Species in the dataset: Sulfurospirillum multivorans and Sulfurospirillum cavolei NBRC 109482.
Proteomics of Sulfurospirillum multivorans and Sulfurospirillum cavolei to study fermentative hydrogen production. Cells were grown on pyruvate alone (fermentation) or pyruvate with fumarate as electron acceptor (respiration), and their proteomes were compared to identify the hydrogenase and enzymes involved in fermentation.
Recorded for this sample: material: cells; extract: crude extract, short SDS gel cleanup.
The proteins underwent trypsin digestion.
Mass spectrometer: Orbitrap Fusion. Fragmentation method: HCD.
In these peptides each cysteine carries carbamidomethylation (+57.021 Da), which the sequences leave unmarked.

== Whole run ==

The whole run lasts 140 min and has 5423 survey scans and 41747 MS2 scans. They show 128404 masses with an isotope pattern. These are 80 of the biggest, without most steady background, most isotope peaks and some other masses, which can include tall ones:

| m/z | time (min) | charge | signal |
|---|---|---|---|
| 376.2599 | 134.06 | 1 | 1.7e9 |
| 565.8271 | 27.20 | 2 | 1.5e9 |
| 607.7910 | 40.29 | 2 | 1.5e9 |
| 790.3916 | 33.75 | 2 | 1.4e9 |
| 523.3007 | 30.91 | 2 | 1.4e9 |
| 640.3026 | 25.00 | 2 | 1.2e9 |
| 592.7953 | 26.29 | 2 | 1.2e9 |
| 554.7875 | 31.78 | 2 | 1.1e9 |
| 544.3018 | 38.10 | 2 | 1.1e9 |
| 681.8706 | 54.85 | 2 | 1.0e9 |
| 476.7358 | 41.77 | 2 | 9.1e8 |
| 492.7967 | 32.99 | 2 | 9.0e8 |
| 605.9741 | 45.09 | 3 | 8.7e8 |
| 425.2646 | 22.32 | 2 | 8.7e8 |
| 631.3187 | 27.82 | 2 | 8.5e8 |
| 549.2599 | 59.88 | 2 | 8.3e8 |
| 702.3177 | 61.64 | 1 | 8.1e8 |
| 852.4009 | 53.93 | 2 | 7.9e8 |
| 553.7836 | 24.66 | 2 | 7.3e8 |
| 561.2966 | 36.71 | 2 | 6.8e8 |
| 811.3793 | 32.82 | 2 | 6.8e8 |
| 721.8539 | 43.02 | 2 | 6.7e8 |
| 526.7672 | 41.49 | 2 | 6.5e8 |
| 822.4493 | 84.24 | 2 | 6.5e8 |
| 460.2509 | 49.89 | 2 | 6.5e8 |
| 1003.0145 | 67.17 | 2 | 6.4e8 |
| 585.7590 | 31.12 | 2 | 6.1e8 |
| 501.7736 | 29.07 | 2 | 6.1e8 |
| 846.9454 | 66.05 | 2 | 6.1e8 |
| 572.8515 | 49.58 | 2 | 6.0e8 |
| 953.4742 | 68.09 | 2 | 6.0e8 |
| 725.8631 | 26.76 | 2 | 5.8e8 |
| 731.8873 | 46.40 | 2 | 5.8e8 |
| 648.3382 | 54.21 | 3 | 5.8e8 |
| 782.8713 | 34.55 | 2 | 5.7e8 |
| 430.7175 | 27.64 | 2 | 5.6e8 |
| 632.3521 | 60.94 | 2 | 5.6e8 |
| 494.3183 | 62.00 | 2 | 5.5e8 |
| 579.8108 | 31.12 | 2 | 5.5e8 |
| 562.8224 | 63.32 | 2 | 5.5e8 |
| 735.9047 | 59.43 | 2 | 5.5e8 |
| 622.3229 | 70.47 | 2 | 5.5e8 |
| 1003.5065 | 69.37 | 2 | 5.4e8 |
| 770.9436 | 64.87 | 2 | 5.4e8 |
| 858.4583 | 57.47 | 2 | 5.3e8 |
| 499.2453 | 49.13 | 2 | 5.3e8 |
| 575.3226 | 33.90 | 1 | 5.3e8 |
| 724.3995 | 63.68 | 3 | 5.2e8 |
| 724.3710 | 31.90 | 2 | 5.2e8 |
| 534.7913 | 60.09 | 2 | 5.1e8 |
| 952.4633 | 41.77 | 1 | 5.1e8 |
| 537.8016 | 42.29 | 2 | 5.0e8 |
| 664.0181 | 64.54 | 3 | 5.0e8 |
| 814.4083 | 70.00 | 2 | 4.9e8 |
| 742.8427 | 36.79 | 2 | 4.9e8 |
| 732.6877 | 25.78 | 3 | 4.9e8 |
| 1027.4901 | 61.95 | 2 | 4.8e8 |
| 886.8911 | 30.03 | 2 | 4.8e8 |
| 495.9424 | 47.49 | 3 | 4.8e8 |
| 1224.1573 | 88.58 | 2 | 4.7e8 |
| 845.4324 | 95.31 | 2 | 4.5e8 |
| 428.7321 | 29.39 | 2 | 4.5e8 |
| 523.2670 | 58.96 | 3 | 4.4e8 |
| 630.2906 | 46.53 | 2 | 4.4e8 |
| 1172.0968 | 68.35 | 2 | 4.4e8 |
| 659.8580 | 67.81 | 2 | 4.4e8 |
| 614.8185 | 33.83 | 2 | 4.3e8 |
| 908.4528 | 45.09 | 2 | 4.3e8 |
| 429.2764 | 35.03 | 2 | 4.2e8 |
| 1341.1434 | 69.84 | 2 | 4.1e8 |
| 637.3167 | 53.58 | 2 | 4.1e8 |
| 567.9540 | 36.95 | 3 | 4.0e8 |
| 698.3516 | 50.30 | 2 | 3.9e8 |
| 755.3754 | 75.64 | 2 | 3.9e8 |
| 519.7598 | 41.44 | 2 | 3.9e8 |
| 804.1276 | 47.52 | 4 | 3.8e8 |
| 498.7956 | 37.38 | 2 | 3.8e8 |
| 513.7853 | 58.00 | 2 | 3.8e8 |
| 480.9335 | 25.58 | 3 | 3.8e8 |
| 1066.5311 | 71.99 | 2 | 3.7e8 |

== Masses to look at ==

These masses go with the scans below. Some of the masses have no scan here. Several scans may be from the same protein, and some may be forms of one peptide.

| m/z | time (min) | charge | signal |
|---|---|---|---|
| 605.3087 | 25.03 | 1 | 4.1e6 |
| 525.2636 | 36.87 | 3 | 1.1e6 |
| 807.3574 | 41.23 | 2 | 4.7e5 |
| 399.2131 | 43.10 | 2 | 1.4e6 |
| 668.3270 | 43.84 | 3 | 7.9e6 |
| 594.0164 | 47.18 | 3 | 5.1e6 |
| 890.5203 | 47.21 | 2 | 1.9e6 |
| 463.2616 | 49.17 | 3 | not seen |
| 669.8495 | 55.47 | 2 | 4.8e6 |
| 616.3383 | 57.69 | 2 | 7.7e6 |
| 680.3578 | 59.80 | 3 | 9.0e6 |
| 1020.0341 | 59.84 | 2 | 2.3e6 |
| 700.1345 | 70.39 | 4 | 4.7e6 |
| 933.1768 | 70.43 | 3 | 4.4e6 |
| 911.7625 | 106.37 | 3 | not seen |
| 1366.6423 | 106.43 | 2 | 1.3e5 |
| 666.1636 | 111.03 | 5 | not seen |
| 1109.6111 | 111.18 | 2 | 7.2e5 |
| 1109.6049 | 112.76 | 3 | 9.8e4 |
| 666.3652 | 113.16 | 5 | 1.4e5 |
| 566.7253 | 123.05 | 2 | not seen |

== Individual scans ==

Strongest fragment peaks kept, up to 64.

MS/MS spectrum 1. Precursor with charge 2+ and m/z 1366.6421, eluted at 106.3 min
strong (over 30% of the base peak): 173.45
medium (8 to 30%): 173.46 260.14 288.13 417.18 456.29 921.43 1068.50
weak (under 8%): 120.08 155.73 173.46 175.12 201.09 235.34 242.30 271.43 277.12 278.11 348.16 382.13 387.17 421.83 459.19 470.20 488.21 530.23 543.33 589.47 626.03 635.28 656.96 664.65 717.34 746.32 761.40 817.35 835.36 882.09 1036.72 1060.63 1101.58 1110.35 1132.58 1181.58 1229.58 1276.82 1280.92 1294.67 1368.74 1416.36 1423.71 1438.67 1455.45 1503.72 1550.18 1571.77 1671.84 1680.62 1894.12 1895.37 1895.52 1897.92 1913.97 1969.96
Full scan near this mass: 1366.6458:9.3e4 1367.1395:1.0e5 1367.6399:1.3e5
Proposed peptides:
#1 TWEAFEAPETFEILFCSMSPALR [high]
From: Methyltransferase domain-containing protein (SMUL_0096, A0AA86AIX1)
Labelled peaks: {"y1 +R": 175.12, "y4 +PAL": 456.29, "y5 +S": 543.33, "y7 +SM": 761.40, "y8 +C": 921.43, "y9 +F": 1068.50, "y10 +L": 1181.58, "y11 +I": 1294.67, "y12 +E": 1423.71, "y16": 1897.92, "b2 +TW": 288.13, "b3 +E": 417.18, "b4 +A": 488.21, "b5 +F": 635.28, "b7 +EA": 835.36, "b4-H2O": 470.20, "b6-H2O": 746.32, "b7-H2O": 817.35, "a2": 260.14, "internal EAF": 348.16, "internal WEA": 387.17, "internal PETFEI": 717.34, "immonium F": 120.08}

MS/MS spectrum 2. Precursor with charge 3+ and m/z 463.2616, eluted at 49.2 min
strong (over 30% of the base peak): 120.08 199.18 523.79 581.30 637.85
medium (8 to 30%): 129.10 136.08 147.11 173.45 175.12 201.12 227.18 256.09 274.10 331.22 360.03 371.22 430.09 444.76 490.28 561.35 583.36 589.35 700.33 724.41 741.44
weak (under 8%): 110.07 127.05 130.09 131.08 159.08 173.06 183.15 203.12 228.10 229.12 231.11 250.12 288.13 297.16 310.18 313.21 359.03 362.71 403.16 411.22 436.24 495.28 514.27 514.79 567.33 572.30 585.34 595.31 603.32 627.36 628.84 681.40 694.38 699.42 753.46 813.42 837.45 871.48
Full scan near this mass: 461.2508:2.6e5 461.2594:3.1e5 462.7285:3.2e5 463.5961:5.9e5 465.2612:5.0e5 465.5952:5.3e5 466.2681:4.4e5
Proposed peptides:
#1 ILDGTFPLAERR [high]
From: 5'-nucleotidase SurE (surE, A0AA86DX33)
Labelled peaks: {"y1 +R": 175.12, "y2 +R": 331.22, "y6": 741.44, "y6 2+": 371.22, "y7 2+ +F": 444.76, "y8 2+ +T": 495.28, "y9 2+ +G": 523.79, "y10 2+ +D": 581.30, "y11 2+ +L": 637.85, "b2 +IL": 227.18, "y2-H2O": 313.21, "y4-NH3": 514.27, "y5-NH3": 627.36, "y6-NH3": 724.41, "y6-NH3 2+": 362.71, "y7-NH3": 871.48, "y7-NH3 2+": 436.24, "y9-H2O 2+": 514.79, "y10-H2O 2+": 572.30, "y11-H2O 2+": 628.84, "a2": 199.18, "internal GT-CO": 131.08, "internal GT": 159.08, "internal DG": 173.06, "internal LD-CO": 201.12, "internal LD": 229.12, "internal DGT-H2O": 256.09, "internal DGT": 274.10, "internal PLAE": 411.22, "internal PLAER": 567.33, "immonium F": 120.08}

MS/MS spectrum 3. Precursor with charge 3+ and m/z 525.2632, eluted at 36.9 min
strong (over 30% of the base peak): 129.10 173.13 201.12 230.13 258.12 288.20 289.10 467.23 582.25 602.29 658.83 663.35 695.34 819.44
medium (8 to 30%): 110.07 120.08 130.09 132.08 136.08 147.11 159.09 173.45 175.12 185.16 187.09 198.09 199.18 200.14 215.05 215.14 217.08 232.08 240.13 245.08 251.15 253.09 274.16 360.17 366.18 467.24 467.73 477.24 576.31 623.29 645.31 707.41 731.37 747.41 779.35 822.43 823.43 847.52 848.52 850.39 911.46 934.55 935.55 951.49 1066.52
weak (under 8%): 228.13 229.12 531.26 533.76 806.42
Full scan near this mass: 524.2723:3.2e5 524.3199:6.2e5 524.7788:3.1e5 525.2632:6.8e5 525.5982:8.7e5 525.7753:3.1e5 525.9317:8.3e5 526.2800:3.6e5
Proposed peptides:
#1 AWLHDQKIDYER [high]
From: Methyltransferase domain-containing protein (SMUL_0096, A0AA86AIX1)
Labelled peaks: {"y1 +R": 175.12, "y3 +YE": 467.23, "y4 +D": 582.25, "y5 +I": 695.34, "y6 +K": 823.43, "y7 +Q": 951.49, "y8 +D": 1066.52, "y8 2+": 533.76, "y9 2+ +H": 602.29, "y10 2+ +L": 658.83, "b2 +AW": 258.12, "b5 +LHD": 623.29, "y7-H2O 2+": 467.24, "y7-NH3 2+": 467.73, "a2": 230.13, "internal LHD": 366.18, "immonium H": 110.07, "immonium Y": 136.08, "immonium W": 159.09}

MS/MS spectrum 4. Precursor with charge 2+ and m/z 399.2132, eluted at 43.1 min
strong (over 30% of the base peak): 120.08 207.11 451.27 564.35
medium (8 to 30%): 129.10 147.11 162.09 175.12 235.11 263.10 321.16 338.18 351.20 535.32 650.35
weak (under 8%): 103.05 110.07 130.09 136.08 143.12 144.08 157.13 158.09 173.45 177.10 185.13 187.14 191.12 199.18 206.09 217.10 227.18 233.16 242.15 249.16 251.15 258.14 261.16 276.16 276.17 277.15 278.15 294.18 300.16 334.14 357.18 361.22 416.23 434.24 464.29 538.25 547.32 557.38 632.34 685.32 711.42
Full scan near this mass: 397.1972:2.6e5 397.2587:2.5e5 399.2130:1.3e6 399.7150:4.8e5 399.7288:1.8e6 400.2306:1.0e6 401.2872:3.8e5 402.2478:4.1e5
Proposed peptides:
#1 FDAIGFK [high]
From: Iron-sulfur cluster-binding/ATPase domain protein, MinD superfamily (SMUL_1671, A0AA86AP03)
Labelled peaks: {"y1 +K": 147.11, "y2 +F": 294.18, "y3 +G": 351.20, "y4 +I": 464.29, "y5 +A": 535.32, "y6 +D": 650.35, "b2 +FD": 263.10, "b3 +A": 334.14, "y1-H2O": 129.10, "y1-NH3": 130.09, "y2-H2O": 276.17, "y2-NH3": 277.15, "y6-H2O": 632.34, "a2": 235.11, "internal AIG": 242.15, "internal DAI": 300.16, "internal DAIG": 357.18, "immonium F": 120.08}

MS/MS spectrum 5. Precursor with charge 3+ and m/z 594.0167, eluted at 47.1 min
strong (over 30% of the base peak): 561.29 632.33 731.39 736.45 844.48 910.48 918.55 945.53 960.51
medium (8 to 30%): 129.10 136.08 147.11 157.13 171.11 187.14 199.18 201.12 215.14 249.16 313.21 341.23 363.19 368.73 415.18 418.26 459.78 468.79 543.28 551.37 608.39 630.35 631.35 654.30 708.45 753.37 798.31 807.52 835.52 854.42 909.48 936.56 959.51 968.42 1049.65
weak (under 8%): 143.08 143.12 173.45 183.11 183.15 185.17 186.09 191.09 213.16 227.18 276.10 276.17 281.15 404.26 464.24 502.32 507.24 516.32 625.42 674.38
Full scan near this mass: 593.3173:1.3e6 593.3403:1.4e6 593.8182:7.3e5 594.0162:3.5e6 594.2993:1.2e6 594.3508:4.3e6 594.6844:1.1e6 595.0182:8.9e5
Proposed peptides:
#1 ALRPLGQVTIVAPTSEK [high]
From: 5'-nucleotidase SurE (surE, A0AA86DX33)
Labelled peaks: {"y1 +K": 147.11, "y3 +SE": 363.19, "y4 +T": 464.24, "y5 +P": 561.29, "y5 2+": 281.15, "y6 +A": 632.33, "y7 +V": 731.39, "y8 +I": 844.48, "y9 +T": 945.53, "b3 +ALR": 341.23, "b5 +PL": 551.37, "b6 +G": 608.39, "b7 +Q": 736.45, "b7 2+": 368.73, "b8 +V": 835.52, "b8 2+": 418.26, "b9 +T": 936.56, "b9 2+": 468.79, "b10 +I": 1049.65, "y1-H2O": 129.10, "y5-H2O": 543.28, "b9-H2O": 918.55, "b9-H2O 2+": 459.78, "b10-H2O 2+": 516.32, "a2": 157.13, "a7": 708.45, "a8": 807.52, "internal LG-CO": 143.12, "internal LG": 171.11, "internal VT-H2O": 183.11, "internal IV-CO": 185.17, "internal GQ": 186.09, "internal TI-CO": 187.14, "internal VT": 201.12, "internal IV": 213.16, "internal TI": 215.14, "internal PTSE": 415.18}

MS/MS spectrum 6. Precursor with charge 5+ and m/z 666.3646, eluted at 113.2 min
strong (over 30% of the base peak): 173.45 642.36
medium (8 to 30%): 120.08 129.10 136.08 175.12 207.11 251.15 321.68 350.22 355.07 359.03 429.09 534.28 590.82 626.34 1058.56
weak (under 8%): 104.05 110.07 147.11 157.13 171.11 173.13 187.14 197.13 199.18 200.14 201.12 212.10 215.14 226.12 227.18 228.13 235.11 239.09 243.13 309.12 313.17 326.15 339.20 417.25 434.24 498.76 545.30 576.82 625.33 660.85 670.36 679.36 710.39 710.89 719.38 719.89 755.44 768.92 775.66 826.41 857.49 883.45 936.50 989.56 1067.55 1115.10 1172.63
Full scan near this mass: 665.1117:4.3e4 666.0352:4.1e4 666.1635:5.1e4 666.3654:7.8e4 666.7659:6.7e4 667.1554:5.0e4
Proposed peptides:
#1 LHVKPYEEALASVLWHLEINQTLPQLER with an M+1 precursor [fairly high]
From: Methyltransferase domain-containing protein (SMUL_0096, A0AA86AIX1)
Labelled peaks: {"y1 +R": 175.12, "y3 +LE": 417.25, "y4 +Q": 545.30, "y5 +P": 642.36, "y5 2+": 321.68, "y6 +L": 755.44, "b2 +LH": 251.15, "b3 +V": 350.22, "b7 2+": 434.24, "b8 2+ +E": 498.76, "b9 +A": 1067.55, "b9 2+": 534.28, "b10 2+ +L": 590.82, "b11 2+ +A": 626.34, "b13 2+ +SV": 719.38, "b16 3+ +LWH": 625.33, "b18 2+ +LE": 1058.56, "b19 2+ +I": 1115.10, "y5-NH3 2+": 313.17, "b12-H2O 2+": 660.85, "b13-H2O 2+": 710.39, "internal TL-CO": 187.14, "internal TL-H2O": 197.13, "internal IN-CO": 200.14, "internal TL": 215.14, "internal PQ": 226.12, "internal IN": 228.13, "internal LE": 243.13, "internal LPQ": 339.20, "immonium H": 110.07, "immonium Y": 136.08, "b13-H2O 2+ M+1": 710.89, "b13 2+ M+1": 719.89}

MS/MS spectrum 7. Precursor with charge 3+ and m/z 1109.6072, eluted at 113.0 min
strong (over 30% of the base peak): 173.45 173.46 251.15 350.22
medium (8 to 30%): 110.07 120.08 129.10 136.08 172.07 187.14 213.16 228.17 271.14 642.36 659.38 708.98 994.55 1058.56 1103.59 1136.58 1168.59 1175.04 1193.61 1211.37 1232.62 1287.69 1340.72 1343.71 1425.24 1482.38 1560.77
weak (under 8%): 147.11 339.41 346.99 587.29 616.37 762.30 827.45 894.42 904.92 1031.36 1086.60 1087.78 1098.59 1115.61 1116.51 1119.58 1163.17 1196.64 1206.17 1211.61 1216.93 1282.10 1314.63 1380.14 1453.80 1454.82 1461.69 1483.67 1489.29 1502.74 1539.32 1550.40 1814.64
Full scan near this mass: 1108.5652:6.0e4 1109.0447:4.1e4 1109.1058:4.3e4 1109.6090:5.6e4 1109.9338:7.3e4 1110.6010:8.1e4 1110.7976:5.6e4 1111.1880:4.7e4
Proposed peptides:
#1 LHVKPYEEALASVLWHLEINQTLPQLER [fairly high]
From: Methyltransferase domain-containing protein (SMUL_0096, A0AA86AIX1)
Labelled peaks: {"y5": 642.36, "y9": 1098.59, "y11 +EI": 1340.72, "y12 +L": 1453.80, "y24 2+": 1425.24, "y25 2+ +K": 1489.29, "b2 +LH": 251.15, "b3 +V": 350.22, "b18 2+": 1058.56, "precursor-H2O 3+": 1103.59, "immonium H": 110.07, "immonium Y": 136.08, "y12 M+1": 1454.82}

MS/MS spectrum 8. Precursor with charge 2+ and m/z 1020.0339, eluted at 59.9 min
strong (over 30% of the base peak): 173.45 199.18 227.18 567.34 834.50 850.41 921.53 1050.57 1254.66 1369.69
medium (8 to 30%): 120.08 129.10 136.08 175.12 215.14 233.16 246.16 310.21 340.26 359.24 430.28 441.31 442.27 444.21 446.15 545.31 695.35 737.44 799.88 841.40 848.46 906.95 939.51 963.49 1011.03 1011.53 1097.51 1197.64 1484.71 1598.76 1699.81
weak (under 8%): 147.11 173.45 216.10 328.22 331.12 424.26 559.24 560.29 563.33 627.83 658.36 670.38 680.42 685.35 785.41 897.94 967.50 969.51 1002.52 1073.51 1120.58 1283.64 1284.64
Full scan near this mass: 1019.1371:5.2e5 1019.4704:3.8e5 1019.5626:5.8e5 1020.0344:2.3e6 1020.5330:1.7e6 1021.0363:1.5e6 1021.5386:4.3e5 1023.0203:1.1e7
Proposed peptides:
#1 ILITNDDGFESPGLHALAR [high]
From: 5'-nucleotidase SurE (surE, A0AA86DX33)
Labelled peaks: {"y1 +R": 175.12, "y2 +A": 246.16, "y3 +L": 359.24, "y4 +A": 430.28, "y5 +H": 567.34, "y6 +L": 680.42, "y7 +G": 737.44, "y8 +P": 834.50, "y9 +S": 921.53, "y10 +E": 1050.57, "y11 +F": 1197.64, "y12 +G": 1254.66, "y12 2+": 627.83, "y13 +D": 1369.69, "y13 2+": 685.35, "y14 +D": 1484.71, "y15 +N": 1598.76, "y15 2+": 799.88, "y16 +T": 1699.81, "y16 2+": 850.41, "y17 2+ +I": 906.95, "y18 2+ +L": 963.49, "b2 +IL": 227.18, "b3 +I": 340.26, "b4 +T": 441.31, "b6 +ND": 670.38, "b7 +D": 785.41, "y16-H2O 2+": 841.40, "y17-H2O 2+": 897.94, "a2": 199.18, "precursor-H2O 2+": 1011.03, "precursor-NH3 2+": 1011.53, "internal IT": 215.14, "internal TN": 216.10, "internal LIT-H2O": 310.21, "internal LIT": 328.22, "internal TND": 331.12, "internal LITN": 442.27, "internal ITND": 444.21, "internal TNDD": 446.15, "immonium F": 120.08}
Probable second peptide in the scan: LFGDSM[Oxidation]MIANATGCSSIYGGSAPSTPYRK, 3+, precursor 1019.14. Ions: y1 147.11, y4 563.33, y7 848.46, y11 1120.58, y12 1283.64

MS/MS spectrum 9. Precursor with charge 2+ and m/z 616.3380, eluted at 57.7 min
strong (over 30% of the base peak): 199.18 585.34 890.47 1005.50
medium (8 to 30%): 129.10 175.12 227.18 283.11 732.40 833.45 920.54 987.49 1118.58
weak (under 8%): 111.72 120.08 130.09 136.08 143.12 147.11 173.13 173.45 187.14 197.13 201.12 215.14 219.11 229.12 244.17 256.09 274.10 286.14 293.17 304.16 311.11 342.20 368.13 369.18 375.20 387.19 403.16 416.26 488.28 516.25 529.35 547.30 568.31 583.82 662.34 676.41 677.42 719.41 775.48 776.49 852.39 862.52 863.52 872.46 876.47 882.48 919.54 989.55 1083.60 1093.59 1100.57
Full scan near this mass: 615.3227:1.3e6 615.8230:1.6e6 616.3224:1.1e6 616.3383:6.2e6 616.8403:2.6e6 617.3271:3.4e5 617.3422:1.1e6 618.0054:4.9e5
Relative to scan 2, this peptide measures about 156.10 Da lighter. Recurring here: scan 2's b2 and y1. Moved by the same mass, divided by the ion's charge: that scan's y6 to 585.34 (y5 here), y6 2+ to 293.17 (y5 2+ here).
Proposed peptides:
#1 ILDGTFPLAER [high]
From: 5'-nucleotidase SurE (surE, A0AA86DX33)
Labelled peaks: {"y1 +R": 175.12, "y2 +E": 304.16, "y3 +A": 375.20, "y4 +L": 488.28, "y5 +P": 585.34, "y5 2+": 293.17, "y6 +F": 732.40, "y7 +T": 833.45, "y8 +G": 890.47, "y9 +D": 1005.50, "y10 +L": 1118.58, "b2 +IL": 227.18, "b3 +D": 342.20, "y5-NH3": 568.31, "y8-H2O": 872.46, "y9-H2O": 987.49, "y10-H2O": 1100.57, "a2": 199.18, "internal LD-CO": 201.12, "internal LD": 229.12, "internal DGT-H2O": 256.09, "internal DGT": 274.10, "internal LDG": 286.14, "internal LDGT": 387.19, "immonium F": 120.08}

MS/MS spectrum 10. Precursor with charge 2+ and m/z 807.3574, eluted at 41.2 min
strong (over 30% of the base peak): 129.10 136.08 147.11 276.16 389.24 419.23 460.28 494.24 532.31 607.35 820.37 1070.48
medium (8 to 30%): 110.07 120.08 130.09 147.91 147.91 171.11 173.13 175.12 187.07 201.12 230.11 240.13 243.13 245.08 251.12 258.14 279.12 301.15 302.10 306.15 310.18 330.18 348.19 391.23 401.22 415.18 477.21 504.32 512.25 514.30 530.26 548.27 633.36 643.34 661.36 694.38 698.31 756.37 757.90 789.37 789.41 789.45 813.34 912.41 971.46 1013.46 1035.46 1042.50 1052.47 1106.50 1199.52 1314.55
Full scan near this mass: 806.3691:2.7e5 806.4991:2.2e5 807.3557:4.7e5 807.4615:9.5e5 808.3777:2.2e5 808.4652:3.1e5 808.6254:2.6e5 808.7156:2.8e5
Proposed peptides:
#1 MFTQASQPQM[Oxidation]WDK [fairly high]
From: Methyltransferase domain-containing protein (SMUL_0096, A0AA86AIX1)
Labelled peaks: {"y1 +K": 147.11, "y6": 820.37, "y8 +SQ": 1035.46, "y9 +A": 1106.50, "b2 +MF": 279.12, "y1-H2O": 129.10, "y1-NH3": 130.09, "y6-CH4SO": 756.37, "y8-CH4SO": 971.46, "y9-CH4SO": 1042.50, "a2": 251.12, "immonium F": 120.08}

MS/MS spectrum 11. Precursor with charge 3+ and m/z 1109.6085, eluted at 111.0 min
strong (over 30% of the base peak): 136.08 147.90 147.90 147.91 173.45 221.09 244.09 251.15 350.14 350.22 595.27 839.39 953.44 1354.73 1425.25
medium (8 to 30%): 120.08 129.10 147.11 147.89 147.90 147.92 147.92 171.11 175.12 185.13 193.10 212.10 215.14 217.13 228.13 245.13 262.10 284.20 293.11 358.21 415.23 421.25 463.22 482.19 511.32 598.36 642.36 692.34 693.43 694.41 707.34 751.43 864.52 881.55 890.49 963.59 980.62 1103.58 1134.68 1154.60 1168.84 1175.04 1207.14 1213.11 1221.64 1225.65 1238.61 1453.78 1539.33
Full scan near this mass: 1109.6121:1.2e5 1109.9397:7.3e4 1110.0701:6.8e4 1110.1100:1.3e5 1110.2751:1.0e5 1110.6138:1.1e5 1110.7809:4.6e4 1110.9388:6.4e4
The same precursor as scan 7, but 2 min earlier. Recurring here: that scan's b2, b3, y5 and y24 2+.
Proposed peptides:
#1 LHVKPYEEALASVLWHLEINQTLPQLER [low]
From: Methyltransferase domain-containing protein (SMUL_0096, A0AA86AIX1), if the peptide is right
Labelled peaks: {"y1 +R": 175.12, "y5": 642.36, "y24 2+": 1425.25, "b2 +LH": 251.15, "b3 +V": 350.22, "immonium Y": 136.08}

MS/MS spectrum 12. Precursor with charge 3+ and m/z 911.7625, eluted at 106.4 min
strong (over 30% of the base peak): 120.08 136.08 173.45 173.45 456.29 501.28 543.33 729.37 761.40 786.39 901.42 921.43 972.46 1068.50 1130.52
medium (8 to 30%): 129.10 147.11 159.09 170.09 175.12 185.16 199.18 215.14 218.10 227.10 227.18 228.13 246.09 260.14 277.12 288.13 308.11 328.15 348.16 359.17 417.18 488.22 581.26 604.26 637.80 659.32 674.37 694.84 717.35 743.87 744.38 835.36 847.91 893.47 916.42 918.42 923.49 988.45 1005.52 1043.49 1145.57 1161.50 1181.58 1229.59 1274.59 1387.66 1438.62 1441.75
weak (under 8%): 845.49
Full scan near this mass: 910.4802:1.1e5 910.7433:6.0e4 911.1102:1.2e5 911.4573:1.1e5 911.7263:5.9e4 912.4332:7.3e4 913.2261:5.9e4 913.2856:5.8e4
Proposed peptides:
#1 TWEAFEAPETFEILFCSMSPALR with an M+1 precursor [high]
From: Methyltransferase domain-containing protein (SMUL_0096, A0AA86AIX1)
Labelled peaks: {"y1 +R": 175.12, "y4 +PAL": 456.29, "y5 +S": 543.33, "y6 +M": 674.37, "y7 +S": 761.40, "y8 +C": 921.43, "y9 +F": 1068.50, "y10 +L": 1181.58, "b2 +TW": 288.13, "b3 +E": 417.18, "b4 +A": 488.22, "b7 +FEA": 835.36, "b12": 1438.62, "y7-NH3": 744.38, "a2": 260.14, "internal PET": 328.15, "internal EAF": 348.16, "internal PETFE": 604.26, "internal PETFEI": 717.35, "immonium F": 120.08, "immonium W": 159.09}

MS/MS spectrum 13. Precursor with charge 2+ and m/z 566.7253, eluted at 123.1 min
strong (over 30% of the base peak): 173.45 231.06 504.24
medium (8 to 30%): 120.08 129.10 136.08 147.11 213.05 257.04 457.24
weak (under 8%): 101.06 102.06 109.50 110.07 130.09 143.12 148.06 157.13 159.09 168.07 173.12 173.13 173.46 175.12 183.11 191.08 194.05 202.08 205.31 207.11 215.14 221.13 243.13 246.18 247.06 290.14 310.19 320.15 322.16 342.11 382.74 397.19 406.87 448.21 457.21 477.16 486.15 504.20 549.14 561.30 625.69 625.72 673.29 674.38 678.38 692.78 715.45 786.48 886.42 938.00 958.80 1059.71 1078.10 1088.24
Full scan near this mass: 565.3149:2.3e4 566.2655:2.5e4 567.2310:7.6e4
Proposed peptides: no reliable match

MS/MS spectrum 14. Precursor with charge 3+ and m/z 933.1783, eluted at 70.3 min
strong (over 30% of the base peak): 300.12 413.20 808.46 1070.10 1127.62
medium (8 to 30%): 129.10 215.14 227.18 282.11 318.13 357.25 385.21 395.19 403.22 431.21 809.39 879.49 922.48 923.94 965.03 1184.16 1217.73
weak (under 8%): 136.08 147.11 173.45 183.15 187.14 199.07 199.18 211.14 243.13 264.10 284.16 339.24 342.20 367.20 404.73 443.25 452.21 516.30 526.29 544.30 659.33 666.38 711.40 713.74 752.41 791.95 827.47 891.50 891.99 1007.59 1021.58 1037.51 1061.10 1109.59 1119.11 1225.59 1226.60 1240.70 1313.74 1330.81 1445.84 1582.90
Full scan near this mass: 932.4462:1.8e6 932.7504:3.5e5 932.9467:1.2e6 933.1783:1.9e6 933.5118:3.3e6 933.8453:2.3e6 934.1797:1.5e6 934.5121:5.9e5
Proposed peptides:
#1 ESTLLDPIFQAHDLPLKAPPGAEPLK [high]
From: Methyltransferase domain-containing protein (SMUL_0096, A0AA86AIX1)
Labelled peaks: {"y1 +K": 147.11, "y3 +PL": 357.25, "y7": 711.40, "y8 +P": 808.46, "y8 2+": 404.73, "y9 +A": 879.49, "y10 +K": 1007.59, "y12 +PL": 1217.73, "y13 +L": 1330.81, "y14 +D": 1445.84, "y15 +H": 1582.90, "y15 2+": 791.95, "y16 2+ +A": 827.47, "y17 2+ +Q": 891.50, "y18 2+ +F": 965.03, "y19 2+ +I": 1021.58, "y20 2+ +P": 1070.10, "y21 2+ +D": 1127.62, "y22 2+ +L": 1184.16, "y23 2+ +L": 1240.70, "b3 +EST": 318.13, "b4 +L": 431.21, "b5 +L": 544.30, "b6 +D": 659.33, "y1-H2O": 129.10, "y3-H2O": 339.24, "y20-H2O 2+": 1061.10, "y21-NH3 2+": 1119.11, "b2-H2O": 199.07, "b3-H2O": 300.12, "b4-H2O": 413.20, "b5-H2O": 526.29, "a4": 403.22, "a5": 516.30, "internal PI-CO": 183.15, "internal TL-CO": 187.14, "internal LL-CO": 199.18, "internal PI": 211.14, "internal TL": 215.14, "internal LL": 227.18, "internal LLD": 342.20, "internal TLLD": 443.25, "internal PPGAE": 452.21}

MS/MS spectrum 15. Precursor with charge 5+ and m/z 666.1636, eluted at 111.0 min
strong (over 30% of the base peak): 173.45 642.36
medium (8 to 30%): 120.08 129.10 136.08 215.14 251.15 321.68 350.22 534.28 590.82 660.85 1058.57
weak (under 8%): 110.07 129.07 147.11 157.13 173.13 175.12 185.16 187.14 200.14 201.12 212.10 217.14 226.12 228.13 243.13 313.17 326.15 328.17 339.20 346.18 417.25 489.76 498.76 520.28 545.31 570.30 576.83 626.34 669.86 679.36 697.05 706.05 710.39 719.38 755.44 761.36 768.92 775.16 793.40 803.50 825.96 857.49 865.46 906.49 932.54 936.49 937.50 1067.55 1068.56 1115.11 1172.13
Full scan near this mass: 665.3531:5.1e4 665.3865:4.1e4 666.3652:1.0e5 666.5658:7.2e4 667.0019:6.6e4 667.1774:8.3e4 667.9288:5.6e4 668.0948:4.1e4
The same neutral mass as scan 7, in a different charge state, but 2 min earlier. The peaks in common include that scan's b2, b3, b18 2+ and y5.
Proposed peptides:
#1 LHVKPYEEALASVLWHLEINQTLPQLER [high]
From: Methyltransferase domain-containing protein (SMUL_0096, A0AA86AIX1)
Labelled peaks: {"y1 +R": 175.12, "y3 +LE": 417.25, "y4 +Q": 545.31, "y5 +P": 642.36, "y5 2+": 321.68, "y6 +L": 755.44, "b2 +LH": 251.15, "b3 +V": 350.22, "b8 2+": 498.76, "b9 +A": 1067.55, "b9 2+": 534.28, "b10 2+ +L": 590.82, "b11 2+ +A": 626.34, "b12 2+ +S": 669.86, "b13 2+ +V": 719.38, "b16 2+ +LWH": 937.50, "b18 2+ +LE": 1058.57, "b18 3+": 706.05, "b19 2+ +I": 1115.11, "b20 2+ +N": 1172.13, "y5-NH3 2+": 313.17, "b8-H2O 2+": 489.76, "b12-H2O 2+": 660.85, "b13-H2O 2+": 710.39, "internal TL-CO": 187.14, "internal IN-CO": 200.14, "internal TL": 215.14, "internal PQ": 226.12, "internal IN": 228.13, "internal LE": 243.13, "internal LPQ": 339.20, "immonium H": 110.07, "immonium Y": 136.08, "b9 M+1": 1068.56}

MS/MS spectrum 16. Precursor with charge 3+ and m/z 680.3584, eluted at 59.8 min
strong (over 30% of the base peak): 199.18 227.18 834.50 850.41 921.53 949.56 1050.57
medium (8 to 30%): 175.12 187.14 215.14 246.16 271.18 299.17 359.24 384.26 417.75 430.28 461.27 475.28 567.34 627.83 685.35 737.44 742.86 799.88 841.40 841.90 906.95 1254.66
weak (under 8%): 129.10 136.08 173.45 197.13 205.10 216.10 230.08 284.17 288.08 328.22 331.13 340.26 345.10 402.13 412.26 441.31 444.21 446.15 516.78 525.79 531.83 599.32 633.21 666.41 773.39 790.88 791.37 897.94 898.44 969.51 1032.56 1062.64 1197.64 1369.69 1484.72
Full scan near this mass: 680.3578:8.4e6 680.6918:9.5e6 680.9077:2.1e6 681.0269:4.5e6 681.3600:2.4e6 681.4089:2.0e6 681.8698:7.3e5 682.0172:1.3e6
The same neutral mass as scan 8, in a different charge state and at about the same time. The peaks in common include that scan's y12, y12 2+, y13, y13 2+, y14, y15 2+, y16 2+ and y17 2+.
Proposed peptides:
#1 ILITNDDGFESPGLHALAR [high]
From: 5'-nucleotidase SurE (surE, A0AA86DX33)
Labelled peaks: {"y1 +R": 175.12, "y2 +A": 246.16, "y3 +L": 359.24, "y4 +A": 430.28, "y5 +H": 567.34, "y5 2+": 284.17, "y7 +GL": 737.44, "y8 +P": 834.50, "y8 2+": 417.75, "y9 +S": 921.53, "y9 2+": 461.27, "y10 +E": 1050.57, "y10 2+": 525.79, "y11 +F": 1197.64, "y11 2+": 599.32, "y12 +G": 1254.66, "y12 2+": 627.83, "y13 +D": 1369.69, "y13 2+": 685.35, "y14 +D": 1484.72, "y14 2+": 742.86, "y15 2+ +N": 799.88, "y16 2+ +T": 850.41, "y17 2+ +I": 906.95, "b2 +IL": 227.18, "b3 +I": 340.26, "b4 +T": 441.31, "y10-H2O": 1032.56, "y10-H2O 2+": 516.78, "y15-H2O 2+": 790.88, "y15-NH3 2+": 791.37, "y16-H2O 2+": 841.40, "y16-NH3 2+": 841.90, "y17-H2O 2+": 897.94, "y17-NH3 2+": 898.44, "a2": 199.18, "internal IT-CO": 187.14, "internal IT-H2O": 197.13, "internal GF": 205.10, "internal IT": 215.14, "internal TN": 216.10, "internal ND": 230.08, "internal DDG": 288.08, "internal LIT": 328.22, "internal TND": 331.13, "internal NDD": 345.10, "internal NDDG": 402.13, "internal ITND": 444.21, "internal TNDD": 446.15}

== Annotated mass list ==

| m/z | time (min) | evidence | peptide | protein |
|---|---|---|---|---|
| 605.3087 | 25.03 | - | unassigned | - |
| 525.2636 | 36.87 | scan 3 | AWLHDQKIDYER | Methyltransferase domain-containing protein (A0AA86AIX1) |
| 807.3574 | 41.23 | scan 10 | MFTQASQPQM[Oxidation]WDK | Methyltransferase domain-containing protein (A0AA86AIX1) |
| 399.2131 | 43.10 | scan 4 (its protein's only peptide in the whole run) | FDAIGFK | Iron-sulfur cluster-binding/ATPase domain protein, MinD superfamily (A0AA86AP03) (rests on one peptide) |
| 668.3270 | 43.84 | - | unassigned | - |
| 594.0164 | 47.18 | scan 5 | ALRPLGQVTIVAPTSEK | surE |
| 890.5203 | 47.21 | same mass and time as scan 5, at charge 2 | ALRPLGQVTIVAPTSEK | surE |
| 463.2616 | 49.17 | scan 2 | ILDGTFPLAERR | surE |
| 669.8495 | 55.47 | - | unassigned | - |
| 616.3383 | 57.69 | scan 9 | ILDGTFPLAER | surE |
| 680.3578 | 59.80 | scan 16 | ILITNDDGFESPGLHALAR | surE |
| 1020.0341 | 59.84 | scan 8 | ILITNDDGFESPGLHALAR | surE |
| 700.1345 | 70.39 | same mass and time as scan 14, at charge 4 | ESTLLDPIFQAHDLPLKAPPGAEPLK | Methyltransferase domain-containing protein (A0AA86AIX1) |
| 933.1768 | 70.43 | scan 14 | ESTLLDPIFQAHDLPLKAPPGAEPLK | Methyltransferase domain-containing protein (A0AA86AIX1) |
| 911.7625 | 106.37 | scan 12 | TWEAFEAPETFEILFCSMSPALR with an M+1 precursor | Methyltransferase domain-containing protein (A0AA86AIX1) |
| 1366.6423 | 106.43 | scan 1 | TWEAFEAPETFEILFCSMSPALR | Methyltransferase domain-containing protein (A0AA86AIX1) |
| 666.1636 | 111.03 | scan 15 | LHVKPYEEALASVLWHLEINQTLPQLER | Methyltransferase domain-containing protein (A0AA86AIX1) |
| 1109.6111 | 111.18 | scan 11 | LHVKPYEEALASVLWHLEINQTLPQLER (uncertain) | Methyltransferase domain-containing protein (A0AA86AIX1), if the peptide is right |
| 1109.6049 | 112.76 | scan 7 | LHVKPYEEALASVLWHLEINQTLPQLER | Methyltransferase domain-containing protein (A0AA86AIX1) |
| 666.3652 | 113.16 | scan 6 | LHVKPYEEALASVLWHLEINQTLPQLER with an M+1 precursor | Methyltransferase domain-containing protein (A0AA86AIX1) |
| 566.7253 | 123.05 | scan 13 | unassigned | - |

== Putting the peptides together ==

- Scans 1, 3, 6, 7, 10, 12, 14 and 15: 5 peptides of Methyltransferase domain-containing protein (SMUL_0096, A0AA86AIX1). These scans cover residues 1-13, 101-123, 149-186 and 194-221 of its 250 residues. Scan 11 may belong here too.
- Scans 2, 5, 8, 9 and 16: 4 peptides of 5'-nucleotidase SurE (surE, A0AA86DX33). These scans cover residues 4-39 and 157-168 of its 261 residues.